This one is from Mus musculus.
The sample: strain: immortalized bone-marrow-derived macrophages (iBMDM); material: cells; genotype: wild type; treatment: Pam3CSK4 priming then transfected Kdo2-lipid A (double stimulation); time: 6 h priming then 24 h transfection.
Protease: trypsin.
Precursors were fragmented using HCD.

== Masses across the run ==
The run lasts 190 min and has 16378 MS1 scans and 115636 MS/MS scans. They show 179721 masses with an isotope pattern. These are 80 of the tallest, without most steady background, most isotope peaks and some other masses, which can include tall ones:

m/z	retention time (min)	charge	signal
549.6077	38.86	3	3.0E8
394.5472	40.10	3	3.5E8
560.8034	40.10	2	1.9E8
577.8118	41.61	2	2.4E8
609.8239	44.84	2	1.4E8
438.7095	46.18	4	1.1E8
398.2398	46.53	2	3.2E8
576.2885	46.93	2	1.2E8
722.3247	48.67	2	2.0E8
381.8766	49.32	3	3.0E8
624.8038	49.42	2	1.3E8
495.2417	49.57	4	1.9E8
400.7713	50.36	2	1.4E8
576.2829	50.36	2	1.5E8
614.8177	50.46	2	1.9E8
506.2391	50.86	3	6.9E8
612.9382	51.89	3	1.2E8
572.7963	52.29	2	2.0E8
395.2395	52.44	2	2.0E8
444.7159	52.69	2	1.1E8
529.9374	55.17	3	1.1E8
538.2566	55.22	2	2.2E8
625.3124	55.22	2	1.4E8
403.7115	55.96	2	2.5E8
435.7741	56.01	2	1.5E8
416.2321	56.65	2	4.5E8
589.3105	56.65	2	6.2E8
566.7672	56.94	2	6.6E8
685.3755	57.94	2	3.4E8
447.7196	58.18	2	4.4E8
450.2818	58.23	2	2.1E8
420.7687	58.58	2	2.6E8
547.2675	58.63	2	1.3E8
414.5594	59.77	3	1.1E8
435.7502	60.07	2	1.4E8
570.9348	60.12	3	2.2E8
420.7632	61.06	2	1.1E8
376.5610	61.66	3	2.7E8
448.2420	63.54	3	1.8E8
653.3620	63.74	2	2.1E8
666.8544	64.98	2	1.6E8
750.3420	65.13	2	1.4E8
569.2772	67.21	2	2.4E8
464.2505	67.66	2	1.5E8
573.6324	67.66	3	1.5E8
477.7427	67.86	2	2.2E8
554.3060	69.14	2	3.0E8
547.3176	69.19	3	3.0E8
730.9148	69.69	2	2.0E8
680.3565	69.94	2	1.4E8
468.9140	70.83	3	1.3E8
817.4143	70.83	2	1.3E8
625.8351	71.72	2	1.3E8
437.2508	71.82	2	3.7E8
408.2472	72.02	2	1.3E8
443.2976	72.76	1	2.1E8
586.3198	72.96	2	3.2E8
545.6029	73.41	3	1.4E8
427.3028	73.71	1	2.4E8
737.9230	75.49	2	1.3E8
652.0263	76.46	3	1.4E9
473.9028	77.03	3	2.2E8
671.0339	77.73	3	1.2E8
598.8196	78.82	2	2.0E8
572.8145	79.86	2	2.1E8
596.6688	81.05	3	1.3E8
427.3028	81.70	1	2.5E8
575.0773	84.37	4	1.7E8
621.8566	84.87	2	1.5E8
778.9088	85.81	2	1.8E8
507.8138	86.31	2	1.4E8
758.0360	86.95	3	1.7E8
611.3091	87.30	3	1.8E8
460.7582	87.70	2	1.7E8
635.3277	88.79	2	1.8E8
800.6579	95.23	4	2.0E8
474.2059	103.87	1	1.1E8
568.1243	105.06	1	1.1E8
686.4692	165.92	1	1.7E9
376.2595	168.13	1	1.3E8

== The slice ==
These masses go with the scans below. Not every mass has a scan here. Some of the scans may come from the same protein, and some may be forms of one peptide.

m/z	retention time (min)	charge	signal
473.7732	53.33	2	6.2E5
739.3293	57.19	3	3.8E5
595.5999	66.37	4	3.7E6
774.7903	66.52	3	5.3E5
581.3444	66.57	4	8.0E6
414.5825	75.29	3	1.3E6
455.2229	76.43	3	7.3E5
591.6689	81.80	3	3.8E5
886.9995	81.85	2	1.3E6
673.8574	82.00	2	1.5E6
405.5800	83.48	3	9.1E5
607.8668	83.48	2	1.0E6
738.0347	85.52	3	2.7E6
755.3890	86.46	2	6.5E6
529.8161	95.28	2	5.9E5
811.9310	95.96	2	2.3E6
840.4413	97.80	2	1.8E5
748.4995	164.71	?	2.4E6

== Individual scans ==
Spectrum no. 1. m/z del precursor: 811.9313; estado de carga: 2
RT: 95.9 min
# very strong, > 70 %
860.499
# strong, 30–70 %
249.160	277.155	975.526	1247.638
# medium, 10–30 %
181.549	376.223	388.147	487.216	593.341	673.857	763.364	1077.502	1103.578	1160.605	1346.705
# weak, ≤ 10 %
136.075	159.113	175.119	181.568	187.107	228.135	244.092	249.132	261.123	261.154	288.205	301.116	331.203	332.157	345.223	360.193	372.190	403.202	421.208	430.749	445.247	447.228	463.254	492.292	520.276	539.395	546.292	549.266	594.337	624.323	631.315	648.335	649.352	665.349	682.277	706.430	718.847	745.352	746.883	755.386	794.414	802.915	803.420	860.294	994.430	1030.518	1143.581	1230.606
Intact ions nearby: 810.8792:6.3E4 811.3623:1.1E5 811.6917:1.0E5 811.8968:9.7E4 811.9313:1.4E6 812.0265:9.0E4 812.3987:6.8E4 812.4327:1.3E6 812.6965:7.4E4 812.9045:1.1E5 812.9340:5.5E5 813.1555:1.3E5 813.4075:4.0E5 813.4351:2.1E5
Best candidate: LYVSGQDPGLTFGIR (confidence 99%)
Source protein: Env polypeptide (Q61975)
Peak identities: 175.12: y1, 288.21: y2, 345.22: y3, 492.29: y4, 593.34: y5, 706.43: y6, 860.50: y8, 430.75: y8++, 975.53: y9, 1103.58: y10, 1160.61: y11, 1247.64: y12, 624.32: y12++, 1346.71: y13, 673.86: y13++, 755.39: y14++, 277.16: b2, 376.22: b3, 463.25: b4, 520.28: b5, 648.34: b6, 763.36: b7, 1030.52: b10, 1143.58: y11-NH3, 1230.61: y12-NH3, 665.35: y13-NH3++, 445.25: b4-H2O, 745.35: b7-H2O, 249.16: a2, 803.42: precursor-NH3++, 159.11: internal VS-CO, 187.11: internal VS, 244.09: internal QD, 301.12: internal GQD, 372.19: internal VSGQ, 388.15: internal SGQD, 136.08: imm. Y

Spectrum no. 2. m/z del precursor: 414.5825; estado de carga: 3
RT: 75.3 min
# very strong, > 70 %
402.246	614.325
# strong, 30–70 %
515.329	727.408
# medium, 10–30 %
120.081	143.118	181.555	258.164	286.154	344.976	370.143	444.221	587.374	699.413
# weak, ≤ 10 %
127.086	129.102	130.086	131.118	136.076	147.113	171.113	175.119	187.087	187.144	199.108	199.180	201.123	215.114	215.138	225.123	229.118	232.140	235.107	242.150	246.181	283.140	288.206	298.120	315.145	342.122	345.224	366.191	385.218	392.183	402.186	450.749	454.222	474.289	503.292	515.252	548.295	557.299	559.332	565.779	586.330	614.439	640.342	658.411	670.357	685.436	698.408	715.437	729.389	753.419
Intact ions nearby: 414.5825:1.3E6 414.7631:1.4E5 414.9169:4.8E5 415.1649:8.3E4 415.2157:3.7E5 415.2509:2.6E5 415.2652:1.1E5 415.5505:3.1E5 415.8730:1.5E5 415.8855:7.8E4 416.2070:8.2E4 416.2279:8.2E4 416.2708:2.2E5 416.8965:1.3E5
Best candidate: RGETLGIIGLGR (confidence 99%)
Source protein: C-terminal-binding protein 1 (Ctbp1, O88712)
Peak identities: 175.12: y1, 232.14: y2, 345.22: y3, 402.25: y4, 515.33: y5, 685.44: y7, 444.22: b4, 557.30: b5, 614.33: b6, 727.41: b7, 215.11: y2-NH3, 385.22: y4-NH3, 586.33: a6, 699.41: a7, 143.12: internal LG-CO, 171.11: internal LG, 187.14: internal TL-CO, 215.14: internal TL

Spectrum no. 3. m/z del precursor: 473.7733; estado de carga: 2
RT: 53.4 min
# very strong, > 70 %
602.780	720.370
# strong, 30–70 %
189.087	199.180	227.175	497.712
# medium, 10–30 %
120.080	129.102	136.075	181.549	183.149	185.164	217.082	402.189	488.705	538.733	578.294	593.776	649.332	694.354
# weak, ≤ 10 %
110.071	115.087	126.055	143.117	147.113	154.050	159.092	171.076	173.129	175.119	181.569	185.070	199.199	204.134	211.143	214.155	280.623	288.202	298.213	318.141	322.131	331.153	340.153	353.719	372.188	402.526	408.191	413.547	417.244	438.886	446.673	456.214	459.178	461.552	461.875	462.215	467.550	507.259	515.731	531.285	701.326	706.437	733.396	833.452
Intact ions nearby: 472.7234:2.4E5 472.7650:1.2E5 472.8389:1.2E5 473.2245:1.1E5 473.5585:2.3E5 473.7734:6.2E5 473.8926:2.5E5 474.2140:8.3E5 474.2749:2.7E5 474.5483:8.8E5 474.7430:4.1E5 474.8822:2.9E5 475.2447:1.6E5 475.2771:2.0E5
Best candidate: LLAAAVC(+57.02)TK (confidence 99%)
Source protein: Coatomer subunit delta (Arcn1, Q5XJY5)
Peak identities: 147.11: y1, 408.19: y3, 507.26: y4, 578.29: y5, 649.33: y6, 720.37: y7, 833.45: y8, 227.18: b2, 298.21: b3, 129.10: y1-H2O, 199.18: a2

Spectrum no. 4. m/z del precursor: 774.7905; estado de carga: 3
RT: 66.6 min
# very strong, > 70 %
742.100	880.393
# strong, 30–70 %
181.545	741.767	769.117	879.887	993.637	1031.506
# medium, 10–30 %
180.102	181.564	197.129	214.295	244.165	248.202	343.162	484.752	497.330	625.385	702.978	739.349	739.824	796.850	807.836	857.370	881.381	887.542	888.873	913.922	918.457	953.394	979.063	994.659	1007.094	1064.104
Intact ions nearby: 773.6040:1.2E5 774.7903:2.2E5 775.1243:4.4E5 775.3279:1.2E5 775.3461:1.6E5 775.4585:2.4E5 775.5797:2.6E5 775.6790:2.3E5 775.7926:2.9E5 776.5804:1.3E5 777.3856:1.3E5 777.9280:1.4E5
Best candidate: VPIGPNPVLADQQPLSKPKPVK (confidence 60%); another sequence or form (confidence 40%)
Source protein: Env polypeptide (Q61975), if the peptide is right
Peak identities: 993.64: y9, 497.33: y9++, 625.39: y11++, 1007.09: y19++, 741.77: y21+++, 197.13: b2, 887.54: b9, 769.12: precursor-NH3+++, 742.10: y21+++ isotope

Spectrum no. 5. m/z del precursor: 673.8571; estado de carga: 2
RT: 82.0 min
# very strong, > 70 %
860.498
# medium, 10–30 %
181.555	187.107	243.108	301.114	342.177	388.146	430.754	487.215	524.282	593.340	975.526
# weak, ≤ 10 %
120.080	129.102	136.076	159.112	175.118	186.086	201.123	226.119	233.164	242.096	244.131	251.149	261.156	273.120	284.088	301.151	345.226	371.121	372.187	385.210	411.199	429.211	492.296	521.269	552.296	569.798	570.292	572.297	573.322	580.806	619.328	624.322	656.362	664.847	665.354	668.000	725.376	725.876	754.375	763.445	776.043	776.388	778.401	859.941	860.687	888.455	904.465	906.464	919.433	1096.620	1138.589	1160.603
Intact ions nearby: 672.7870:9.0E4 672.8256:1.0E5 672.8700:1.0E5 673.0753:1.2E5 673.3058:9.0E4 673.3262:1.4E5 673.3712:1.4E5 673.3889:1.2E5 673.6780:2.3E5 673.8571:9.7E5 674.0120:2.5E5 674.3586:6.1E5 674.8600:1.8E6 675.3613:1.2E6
Compared with scan 1, this peptide measures about 276.15 Da lighter. The peaks in common include that scan's y3, y4, y5, y8, y8++, y9, y11 and y12++. Moved by the same mass: that scan's b4 to 187.11 (b2 here), b5 to 244.13 (b3 here), b6 to 372.19 (b4 here), b7 to 487.22 (b5 here), b10 to 754.38 (b8 here).
Best candidate: VSGQDPGLTFGIR (confidence 99%)
Source protein: Env polypeptide (Q61975)
Peak identities: 175.12: y1, 345.23: y3, 492.30: y4, 593.34: y5, 763.45: y7, 860.50: y8, 430.75: y8++, 975.53: y9, 552.30: y10++, 1160.60: y11, 580.81: y11++, 624.32: y12++, 187.11: b2, 244.13: b3, 372.19: b4, 487.22: b5, 754.38: b8, 572.30: y11-NH3++, 226.12: b3-H2O, 159.11: a2, 664.85: precursor-H2O++, 186.09: internal GQ, 273.12: internal SGQ, 301.11: internal GQD, 388.15: internal SGQD, 120.08: imm. F, 665.35: precursor-H2O++ isotope

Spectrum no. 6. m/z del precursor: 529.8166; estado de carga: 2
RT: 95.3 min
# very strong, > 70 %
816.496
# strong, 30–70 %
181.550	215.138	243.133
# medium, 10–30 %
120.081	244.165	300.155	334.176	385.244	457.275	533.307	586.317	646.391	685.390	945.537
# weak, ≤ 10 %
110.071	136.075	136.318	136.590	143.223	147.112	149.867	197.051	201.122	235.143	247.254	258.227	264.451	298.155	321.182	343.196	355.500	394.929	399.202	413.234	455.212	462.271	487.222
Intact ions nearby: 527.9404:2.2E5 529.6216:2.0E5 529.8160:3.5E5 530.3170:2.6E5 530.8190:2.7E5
Best candidate: IEGLLAAFPK (confidence 99%)
Source protein: Coatomer subunit delta (Arcn1, Q5XJY5)
Peak identities: 147.11: y1, 244.17: y2, 462.27: y4, 533.31: y5, 646.39: y6, 816.50: y8, 945.54: y9, 243.13: b2, 300.16: b3, 413.23: b4, 215.14: a2, 385.24: a4, 120.08: imm. F
Apparently also in the isolation window: VYALPEDLVEVNPK [z=3] - 334.18: b3, 457.28: y4, 586.32: y5, 685.39: y6

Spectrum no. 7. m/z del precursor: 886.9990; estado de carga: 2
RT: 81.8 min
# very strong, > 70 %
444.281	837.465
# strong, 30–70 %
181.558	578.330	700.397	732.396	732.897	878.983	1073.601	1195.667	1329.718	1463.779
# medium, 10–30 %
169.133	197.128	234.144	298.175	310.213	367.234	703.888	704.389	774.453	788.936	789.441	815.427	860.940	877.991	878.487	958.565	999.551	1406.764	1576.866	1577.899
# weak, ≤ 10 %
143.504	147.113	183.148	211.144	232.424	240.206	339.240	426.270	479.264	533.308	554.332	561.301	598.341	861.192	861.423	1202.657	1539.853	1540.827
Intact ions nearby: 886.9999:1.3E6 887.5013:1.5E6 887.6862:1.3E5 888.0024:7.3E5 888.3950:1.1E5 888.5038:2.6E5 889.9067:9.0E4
Best candidate: VPIGPNPVLADQQPLSK (confidence 99%)
Source protein: Env polypeptide (Q61975)
Peak identities: 147.11: y1, 234.14: y2, 444.28: y4, 700.40: y6, 815.43: y7, 999.55: y9, 1195.67: y11, 598.34: y11++, 1406.76: y13, 703.89: y13++, 1463.78: y14, 732.40: y14++, 1576.87: y15, 788.94: y15++, 837.47: y16++, 197.13: b2, 310.21: b3, 367.23: b4, 578.33: b6, 774.45: b8, 958.57: b10, 1073.60: b11, 1329.72: b13, 1539.85: b15, 426.27: y4-H2O, 554.33: y5-H2O, 561.30: b6-NH3, 169.13: a2, 339.24: a4, 877.99: precursor-H2O++, 878.49: precursor-NH3++, 183.15: internal PI-CO, 211.14: internal PI, 298.18: internal PLS, 479.26: internal PIGPN, 704.39: y13++ isotope, 732.90: y14++ isotope, 789.44: y15++ isotope, 878.98: precursor-NH3++ isotope

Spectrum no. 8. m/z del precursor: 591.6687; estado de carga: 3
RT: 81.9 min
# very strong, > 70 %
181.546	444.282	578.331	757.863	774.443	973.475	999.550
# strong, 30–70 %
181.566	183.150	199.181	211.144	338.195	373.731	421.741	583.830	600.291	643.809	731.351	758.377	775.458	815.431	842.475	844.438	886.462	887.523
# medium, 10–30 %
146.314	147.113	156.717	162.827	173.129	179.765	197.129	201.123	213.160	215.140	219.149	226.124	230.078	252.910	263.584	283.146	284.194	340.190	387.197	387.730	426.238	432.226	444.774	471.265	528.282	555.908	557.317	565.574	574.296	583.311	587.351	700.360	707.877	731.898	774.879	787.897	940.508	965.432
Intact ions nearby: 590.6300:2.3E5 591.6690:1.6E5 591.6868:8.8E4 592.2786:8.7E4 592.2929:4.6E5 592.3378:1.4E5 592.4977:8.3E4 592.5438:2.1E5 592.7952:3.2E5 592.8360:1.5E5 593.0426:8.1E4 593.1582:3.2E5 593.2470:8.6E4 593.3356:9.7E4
The same neutral mass as scan 7, at another charge and at about the same time. Shared peaks include that scan's b2, b6, y1, y4, y7 and y9.
Best candidate: VPIGPNPVLADQQPLSK (confidence 90%)
Source protein: Env polypeptide (Q61975)
Peak identities: 147.11: y1, 444.28: y4, 815.43: y7, 886.46: y8, 999.55: y9, 197.13: b2, 578.33: b6, 426.24: internal QPLS

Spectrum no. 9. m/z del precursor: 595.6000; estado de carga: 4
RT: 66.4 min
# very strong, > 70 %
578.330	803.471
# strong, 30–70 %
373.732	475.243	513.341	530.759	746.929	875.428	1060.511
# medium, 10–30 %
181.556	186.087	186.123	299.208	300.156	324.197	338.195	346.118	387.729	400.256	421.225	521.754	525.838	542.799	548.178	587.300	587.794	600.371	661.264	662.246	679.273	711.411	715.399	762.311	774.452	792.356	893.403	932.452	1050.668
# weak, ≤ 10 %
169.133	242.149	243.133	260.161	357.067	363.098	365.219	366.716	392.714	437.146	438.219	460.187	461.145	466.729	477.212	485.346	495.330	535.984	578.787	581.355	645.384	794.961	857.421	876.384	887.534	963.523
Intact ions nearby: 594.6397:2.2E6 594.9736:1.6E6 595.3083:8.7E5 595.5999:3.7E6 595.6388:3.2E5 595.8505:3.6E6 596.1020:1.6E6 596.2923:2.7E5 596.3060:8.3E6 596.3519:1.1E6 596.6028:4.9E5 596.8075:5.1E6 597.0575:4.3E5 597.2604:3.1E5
Best candidate: VPIGPNPVLADQQPLSKPKPVK(+57.02) (confidence 25%); another sequence or form (confidence 75%)
Source protein: Env polypeptide (Q61975), if the peptide is right
Peak identities: 400.26: y3, 1050.67: y9, 525.84: y9++, 711.41: y12++, 746.93: y13++, 803.47: y14++, 535.98: y14+++, 578.33: b6, 774.45: b8, 887.53: b9, 186.12: y1-H2O, 581.36: y10-NH3++, 645.38: y11-NH3++, 794.96: y14-NH3++, 169.13: a2, 300.16: internal LAD, 365.22: internal PIGP

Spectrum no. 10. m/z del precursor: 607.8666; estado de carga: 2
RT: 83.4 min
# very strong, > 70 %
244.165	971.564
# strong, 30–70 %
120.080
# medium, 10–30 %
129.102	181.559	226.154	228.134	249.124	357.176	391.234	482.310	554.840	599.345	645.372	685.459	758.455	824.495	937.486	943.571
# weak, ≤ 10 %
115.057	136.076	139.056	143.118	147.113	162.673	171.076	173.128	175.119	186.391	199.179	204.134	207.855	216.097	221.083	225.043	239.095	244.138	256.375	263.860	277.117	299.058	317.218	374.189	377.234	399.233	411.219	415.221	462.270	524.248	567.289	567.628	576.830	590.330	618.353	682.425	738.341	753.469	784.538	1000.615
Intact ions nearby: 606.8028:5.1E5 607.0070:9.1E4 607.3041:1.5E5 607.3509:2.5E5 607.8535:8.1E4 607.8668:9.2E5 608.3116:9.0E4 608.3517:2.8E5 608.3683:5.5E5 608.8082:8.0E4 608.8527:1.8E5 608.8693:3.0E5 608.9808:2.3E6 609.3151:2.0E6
Compared with scan 6, the neutral mass is about 156.10 Da heavier. The peaks in common include scan 6's y1, y2 and y4. Moved by the same mass: that scan's b2 to 399.23 (b3 here).
Best candidate: RIEGLLAAFPK (confidence 99%)
Source protein: Coatomer subunit delta (Arcn1, Q5XJY5)
Peak identities: 147.11: y1, 244.17: y2, 391.23: y3, 462.27: y4, 399.23: b3, 682.43: b6, 753.47: b7, 377.23: b7++, 824.50: b8, 971.56: b9, 129.10: y1-H2O, 226.15: y2-H2O, 943.57: a9, 599.35: precursor-NH3++, 120.08: imm. F

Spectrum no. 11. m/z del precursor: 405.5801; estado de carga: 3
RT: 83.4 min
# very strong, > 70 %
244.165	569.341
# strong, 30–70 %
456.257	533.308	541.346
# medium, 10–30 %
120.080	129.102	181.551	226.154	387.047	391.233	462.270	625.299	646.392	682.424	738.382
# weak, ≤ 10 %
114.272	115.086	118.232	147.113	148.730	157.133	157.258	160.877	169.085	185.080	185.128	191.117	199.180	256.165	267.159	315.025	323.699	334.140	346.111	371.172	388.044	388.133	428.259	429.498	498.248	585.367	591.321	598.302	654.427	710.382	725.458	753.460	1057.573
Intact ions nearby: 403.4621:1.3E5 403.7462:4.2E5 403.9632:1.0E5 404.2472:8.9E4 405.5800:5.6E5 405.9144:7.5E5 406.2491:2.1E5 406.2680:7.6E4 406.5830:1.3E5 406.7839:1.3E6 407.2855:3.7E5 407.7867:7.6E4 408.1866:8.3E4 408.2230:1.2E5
The same neutral mass as scan 10, at another charge and at about the same time. Shared peaks include scan 10's b6, b7, y1, y2, y3 and y4.
Best candidate: RIEGLLAAFPK (confidence 99%)
Source protein: Coatomer subunit delta (Arcn1, Q5XJY5)
Peak identities: 147.11: y1, 244.17: y2, 391.23: y3, 462.27: y4, 533.31: y5, 267.16: y5++, 646.39: y6, 323.70: y6++, 456.26: b4, 569.34: b5, 682.42: b6, 753.46: b7, 129.10: y1-H2O, 226.15: y2-H2O, 191.12: b3-H2O++, 428.26: a4, 541.35: a5, 654.43: a6, 157.13: internal LA-CO, 185.13: internal LA, 256.17: internal LAA, 120.08: imm. F

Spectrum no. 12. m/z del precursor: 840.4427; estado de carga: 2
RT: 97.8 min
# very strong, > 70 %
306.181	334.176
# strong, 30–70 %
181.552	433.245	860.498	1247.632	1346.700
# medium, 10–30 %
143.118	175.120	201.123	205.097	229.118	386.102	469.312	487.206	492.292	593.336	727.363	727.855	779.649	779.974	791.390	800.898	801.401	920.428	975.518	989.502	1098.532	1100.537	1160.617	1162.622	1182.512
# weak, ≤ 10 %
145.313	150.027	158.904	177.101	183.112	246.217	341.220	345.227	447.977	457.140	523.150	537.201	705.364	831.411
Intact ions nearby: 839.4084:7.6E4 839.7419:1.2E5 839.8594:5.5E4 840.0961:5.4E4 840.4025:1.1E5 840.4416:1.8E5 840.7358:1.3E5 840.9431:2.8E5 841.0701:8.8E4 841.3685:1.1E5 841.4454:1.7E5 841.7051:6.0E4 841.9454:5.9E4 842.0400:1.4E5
Compared with scan 1, this peptide measures about 57.02 Da heavier. Shared peaks include scan 1's y3, y4, y5, y8, y9, y11, y12 and y13. Shifted by that mass: scan 1's b2 to 334.18, b3 to 433.25, b6 to 705.36.
Best candidate: (+57.02)-LYVSGQDPGLTFGIR (confidence 70%); another sequence or form (confidence 30%)
Source protein: Env polypeptide (Q61975), if the peptide is right
Peak identities: 175.12: y1, 345.23: y3, 492.29: y4, 593.34: y5, 860.50: y8, 975.52: y9, 1160.62: y11, 1247.63: y12, 1346.70: y13, 334.18: b2, 433.25: b3, 705.36: b6, 143.12: a1, 306.18: a2, 177.10: internal FG-CO, 205.10: internal FG

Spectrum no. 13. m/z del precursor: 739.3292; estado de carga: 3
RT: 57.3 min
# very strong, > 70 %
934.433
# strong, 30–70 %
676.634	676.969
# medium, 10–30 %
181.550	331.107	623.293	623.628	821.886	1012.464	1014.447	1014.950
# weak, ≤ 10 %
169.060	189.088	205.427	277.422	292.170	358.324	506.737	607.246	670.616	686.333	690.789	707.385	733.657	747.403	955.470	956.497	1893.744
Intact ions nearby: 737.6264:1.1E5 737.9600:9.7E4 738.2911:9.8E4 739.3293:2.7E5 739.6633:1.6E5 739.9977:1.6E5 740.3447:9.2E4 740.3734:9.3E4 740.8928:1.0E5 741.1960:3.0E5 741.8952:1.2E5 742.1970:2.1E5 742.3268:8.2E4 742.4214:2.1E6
Best candidate: STC(+57.02)PEC(+57.02)QEVIGGENHTLER (confidence 60%); another sequence or form (confidence 40%)
Source protein: NFX1-type zinc finger-containing protein 1 (Znfx1, Q8R151), if the peptide is right
Peak identities: 955.47: y8, 1012.46: y9, 506.74: y9++, 934.43: y16++, 623.29: y16+++, 1014.45: y17++, 676.63: y17+++, 189.09: b2, 331.11: b3-H2O, 733.66: precursor-NH3+++, 623.63: y16+++ isotope, 676.97: y17+++ isotope, 1014.95: y17++ isotope

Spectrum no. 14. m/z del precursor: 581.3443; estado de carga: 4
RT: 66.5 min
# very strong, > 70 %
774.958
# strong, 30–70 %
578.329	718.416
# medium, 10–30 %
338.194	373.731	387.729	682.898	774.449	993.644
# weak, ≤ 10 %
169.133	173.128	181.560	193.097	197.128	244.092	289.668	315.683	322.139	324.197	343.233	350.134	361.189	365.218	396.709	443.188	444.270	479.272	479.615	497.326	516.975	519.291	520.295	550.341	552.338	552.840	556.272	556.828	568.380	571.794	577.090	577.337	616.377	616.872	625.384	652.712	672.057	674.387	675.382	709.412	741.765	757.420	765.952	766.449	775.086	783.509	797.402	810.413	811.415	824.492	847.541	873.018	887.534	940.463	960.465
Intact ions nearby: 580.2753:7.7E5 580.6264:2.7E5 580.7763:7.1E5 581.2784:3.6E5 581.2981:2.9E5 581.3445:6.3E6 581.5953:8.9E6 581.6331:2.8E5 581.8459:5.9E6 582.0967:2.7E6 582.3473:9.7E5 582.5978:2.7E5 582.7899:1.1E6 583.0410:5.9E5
Compared with scan 8, this peptide measures about 549.36 Da heavier. The peaks in common include that scan's b2 and b6. Moved by the same mass: that scan's y4 to 993.64 (y9 here).
Best candidate: VPIGPNPVLADQQPLSKPKPVK (confidence 99%)
Source protein: Env polypeptide (Q61975)
Peak identities: 343.23: y3, 568.38: y5, 783.51: y7, 993.64: y9, 497.33: y9++, 625.38: y11++, 682.90: y12++, 718.42: y13++, 774.96: y14++, 516.98: y14+++, 824.49: y15++, 873.02: y16++, 652.71: y18+++, 709.41: y20+++, 741.77: y21+++, 197.13: b2, 578.33: b6, 675.38: b7, 774.45: b8, 887.53: b9, 552.84: y10-NH3++, 616.38: y11-H2O++, 616.87: y11-NH3++, 674.39: y12-NH3++, 765.95: y14-H2O++, 766.45: y14-NH3++, 757.42: b8-NH3, 169.13: a2, 577.09: precursor-NH3++++, 244.09: internal DQ, 365.22: internal PIGP, 443.19: internal ADQQ, 577.34: precursor-NH3++++ isotope

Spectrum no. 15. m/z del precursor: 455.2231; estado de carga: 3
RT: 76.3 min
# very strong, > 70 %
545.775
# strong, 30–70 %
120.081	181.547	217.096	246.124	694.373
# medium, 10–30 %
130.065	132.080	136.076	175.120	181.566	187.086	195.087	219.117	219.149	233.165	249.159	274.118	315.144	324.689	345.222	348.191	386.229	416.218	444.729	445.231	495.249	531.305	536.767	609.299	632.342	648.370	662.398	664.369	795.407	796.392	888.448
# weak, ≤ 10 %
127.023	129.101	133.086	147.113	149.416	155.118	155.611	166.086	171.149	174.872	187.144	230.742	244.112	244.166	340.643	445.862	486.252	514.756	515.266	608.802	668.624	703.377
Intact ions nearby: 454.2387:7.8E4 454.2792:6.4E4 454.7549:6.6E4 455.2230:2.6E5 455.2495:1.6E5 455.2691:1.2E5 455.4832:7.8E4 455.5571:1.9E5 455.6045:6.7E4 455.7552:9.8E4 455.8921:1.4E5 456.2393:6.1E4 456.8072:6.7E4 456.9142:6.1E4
Best candidate: SWTTGHYWGLR (confidence 99%)
Source protein: Env polypeptide (Q61975)
Peak identities: 175.12: y1, 345.22: y3, 531.31: y4, 694.37: y5, 416.22: y6++, 888.45: y7, 444.73: y7++, 495.25: y8++, 545.78: y9++, 274.12: b2, 486.25: y8-H2O++, 536.77: y9-H2O++, 246.12: a2, 136.08: imm. Y, 445.23: y7++ isotope

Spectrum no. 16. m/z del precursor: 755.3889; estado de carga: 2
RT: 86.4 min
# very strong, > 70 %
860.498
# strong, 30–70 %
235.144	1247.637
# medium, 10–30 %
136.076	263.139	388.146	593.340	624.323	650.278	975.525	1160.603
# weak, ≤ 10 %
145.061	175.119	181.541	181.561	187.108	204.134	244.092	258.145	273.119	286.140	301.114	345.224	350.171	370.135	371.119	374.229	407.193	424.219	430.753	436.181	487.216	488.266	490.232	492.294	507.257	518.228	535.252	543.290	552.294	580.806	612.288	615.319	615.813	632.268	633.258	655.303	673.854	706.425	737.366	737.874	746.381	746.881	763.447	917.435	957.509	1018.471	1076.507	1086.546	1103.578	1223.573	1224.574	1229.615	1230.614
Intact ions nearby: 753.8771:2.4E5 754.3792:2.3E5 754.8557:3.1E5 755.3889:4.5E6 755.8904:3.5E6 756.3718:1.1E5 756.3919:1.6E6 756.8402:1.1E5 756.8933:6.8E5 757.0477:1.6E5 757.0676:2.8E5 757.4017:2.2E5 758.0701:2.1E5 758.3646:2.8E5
Compared with scan 1, this peptide measures about 113.08 Da lighter. Shared peaks include scan 1's y8, y8++, y9, y10, y11, y12, y12++ and y13++. Moved by the same mass: scan 1's b3 to 263.14 (b2 here), b4 to 350.17 (b3 here), b5 to 407.19 (b4 here), b6 to 535.25 (b5 here), b7 to 650.28 (b6 here).
Best candidate: YVSGQDPGLTFGIR (confidence 99%)
Source protein: Env polypeptide (Q61975)
Peak identities: 175.12: y1, 345.22: y3, 492.29: y4, 593.34: y5, 706.43: y6, 763.45: y7, 860.50: y8, 430.75: y8++, 975.53: y9, 488.27: y9++, 1103.58: y10, 552.29: y10++, 1160.60: y11, 580.81: y11++, 1247.64: y12, 624.32: y12++, 673.85: y13++, 263.14: b2, 350.17: b3, 407.19: b4, 535.25: b5, 650.28: b6, 917.44: b9, 957.51: y9-H2O, 543.29: y10-H2O++, 1230.61: y12-NH3, 615.32: y12-H2O++, 615.81: y12-NH3++, 518.23: b5-NH3, 632.27: b6-H2O, 235.14: a2, 507.26: a5, 746.38: precursor-H2O++, 746.88: precursor-NH3++, 145.06: internal SG, 187.11: internal VS, 244.09: internal QD, 273.12: internal SGQ, 301.11: internal GQD, 388.15: internal SGQD, 136.08: imm. Y

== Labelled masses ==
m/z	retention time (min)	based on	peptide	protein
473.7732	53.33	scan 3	LLAAAVC(+57.02)TK	Arcn1
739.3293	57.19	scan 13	STC(+57.02)PEC(+57.02)QEVIGGENHTLER (uncertain)	Znfx1, if the peptide is right
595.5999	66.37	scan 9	VPIGPNPVLADQQPLSKPKPVK(+57.02) (only a guess)	Env polypeptide (Q61975), if the peptide is right
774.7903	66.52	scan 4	VPIGPNPVLADQQPLSKPKPVK (uncertain)	Env polypeptide (Q61975), if the peptide is right
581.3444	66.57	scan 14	VPIGPNPVLADQQPLSKPKPVK	Env polypeptide (Q61975)
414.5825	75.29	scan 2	RGETLGIIGLGR	Ctbp1
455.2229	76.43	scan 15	SWTTGHYWGLR	Env polypeptide (Q61975)
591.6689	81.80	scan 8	VPIGPNPVLADQQPLSK	Env polypeptide (Q61975)
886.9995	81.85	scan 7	VPIGPNPVLADQQPLSK	Env polypeptide (Q61975)
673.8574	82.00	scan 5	VSGQDPGLTFGIR	Env polypeptide (Q61975)
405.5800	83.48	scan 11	RIEGLLAAFPK	Arcn1
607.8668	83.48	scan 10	RIEGLLAAFPK	Arcn1
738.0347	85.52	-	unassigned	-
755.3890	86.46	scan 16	YVSGQDPGLTFGIR	Env polypeptide (Q61975)
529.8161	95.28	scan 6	IEGLLAAFPK	Arcn1
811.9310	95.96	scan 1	LYVSGQDPGLTFGIR	Env polypeptide (Q61975)
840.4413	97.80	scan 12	(+57.02)-LYVSGQDPGLTFGIR (uncertain)	Env polypeptide (Q61975), if the peptide is right
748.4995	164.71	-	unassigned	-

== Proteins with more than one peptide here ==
- Scans 1, 5, 7, 8, 14, 15 and 16: 6 peptides of Env polypeptide (Q61975). These scans cover residues 38-63 and 73-94 of its 328 residues. Scans 4, 9 and 12 may belong here too.
- Scans 3, 6, 10 and 11: 3 peptides of Coatomer subunit delta (Arcn1, Q5XJY5). These scans cover residues 3-11 and 28-38 of its 511 residues.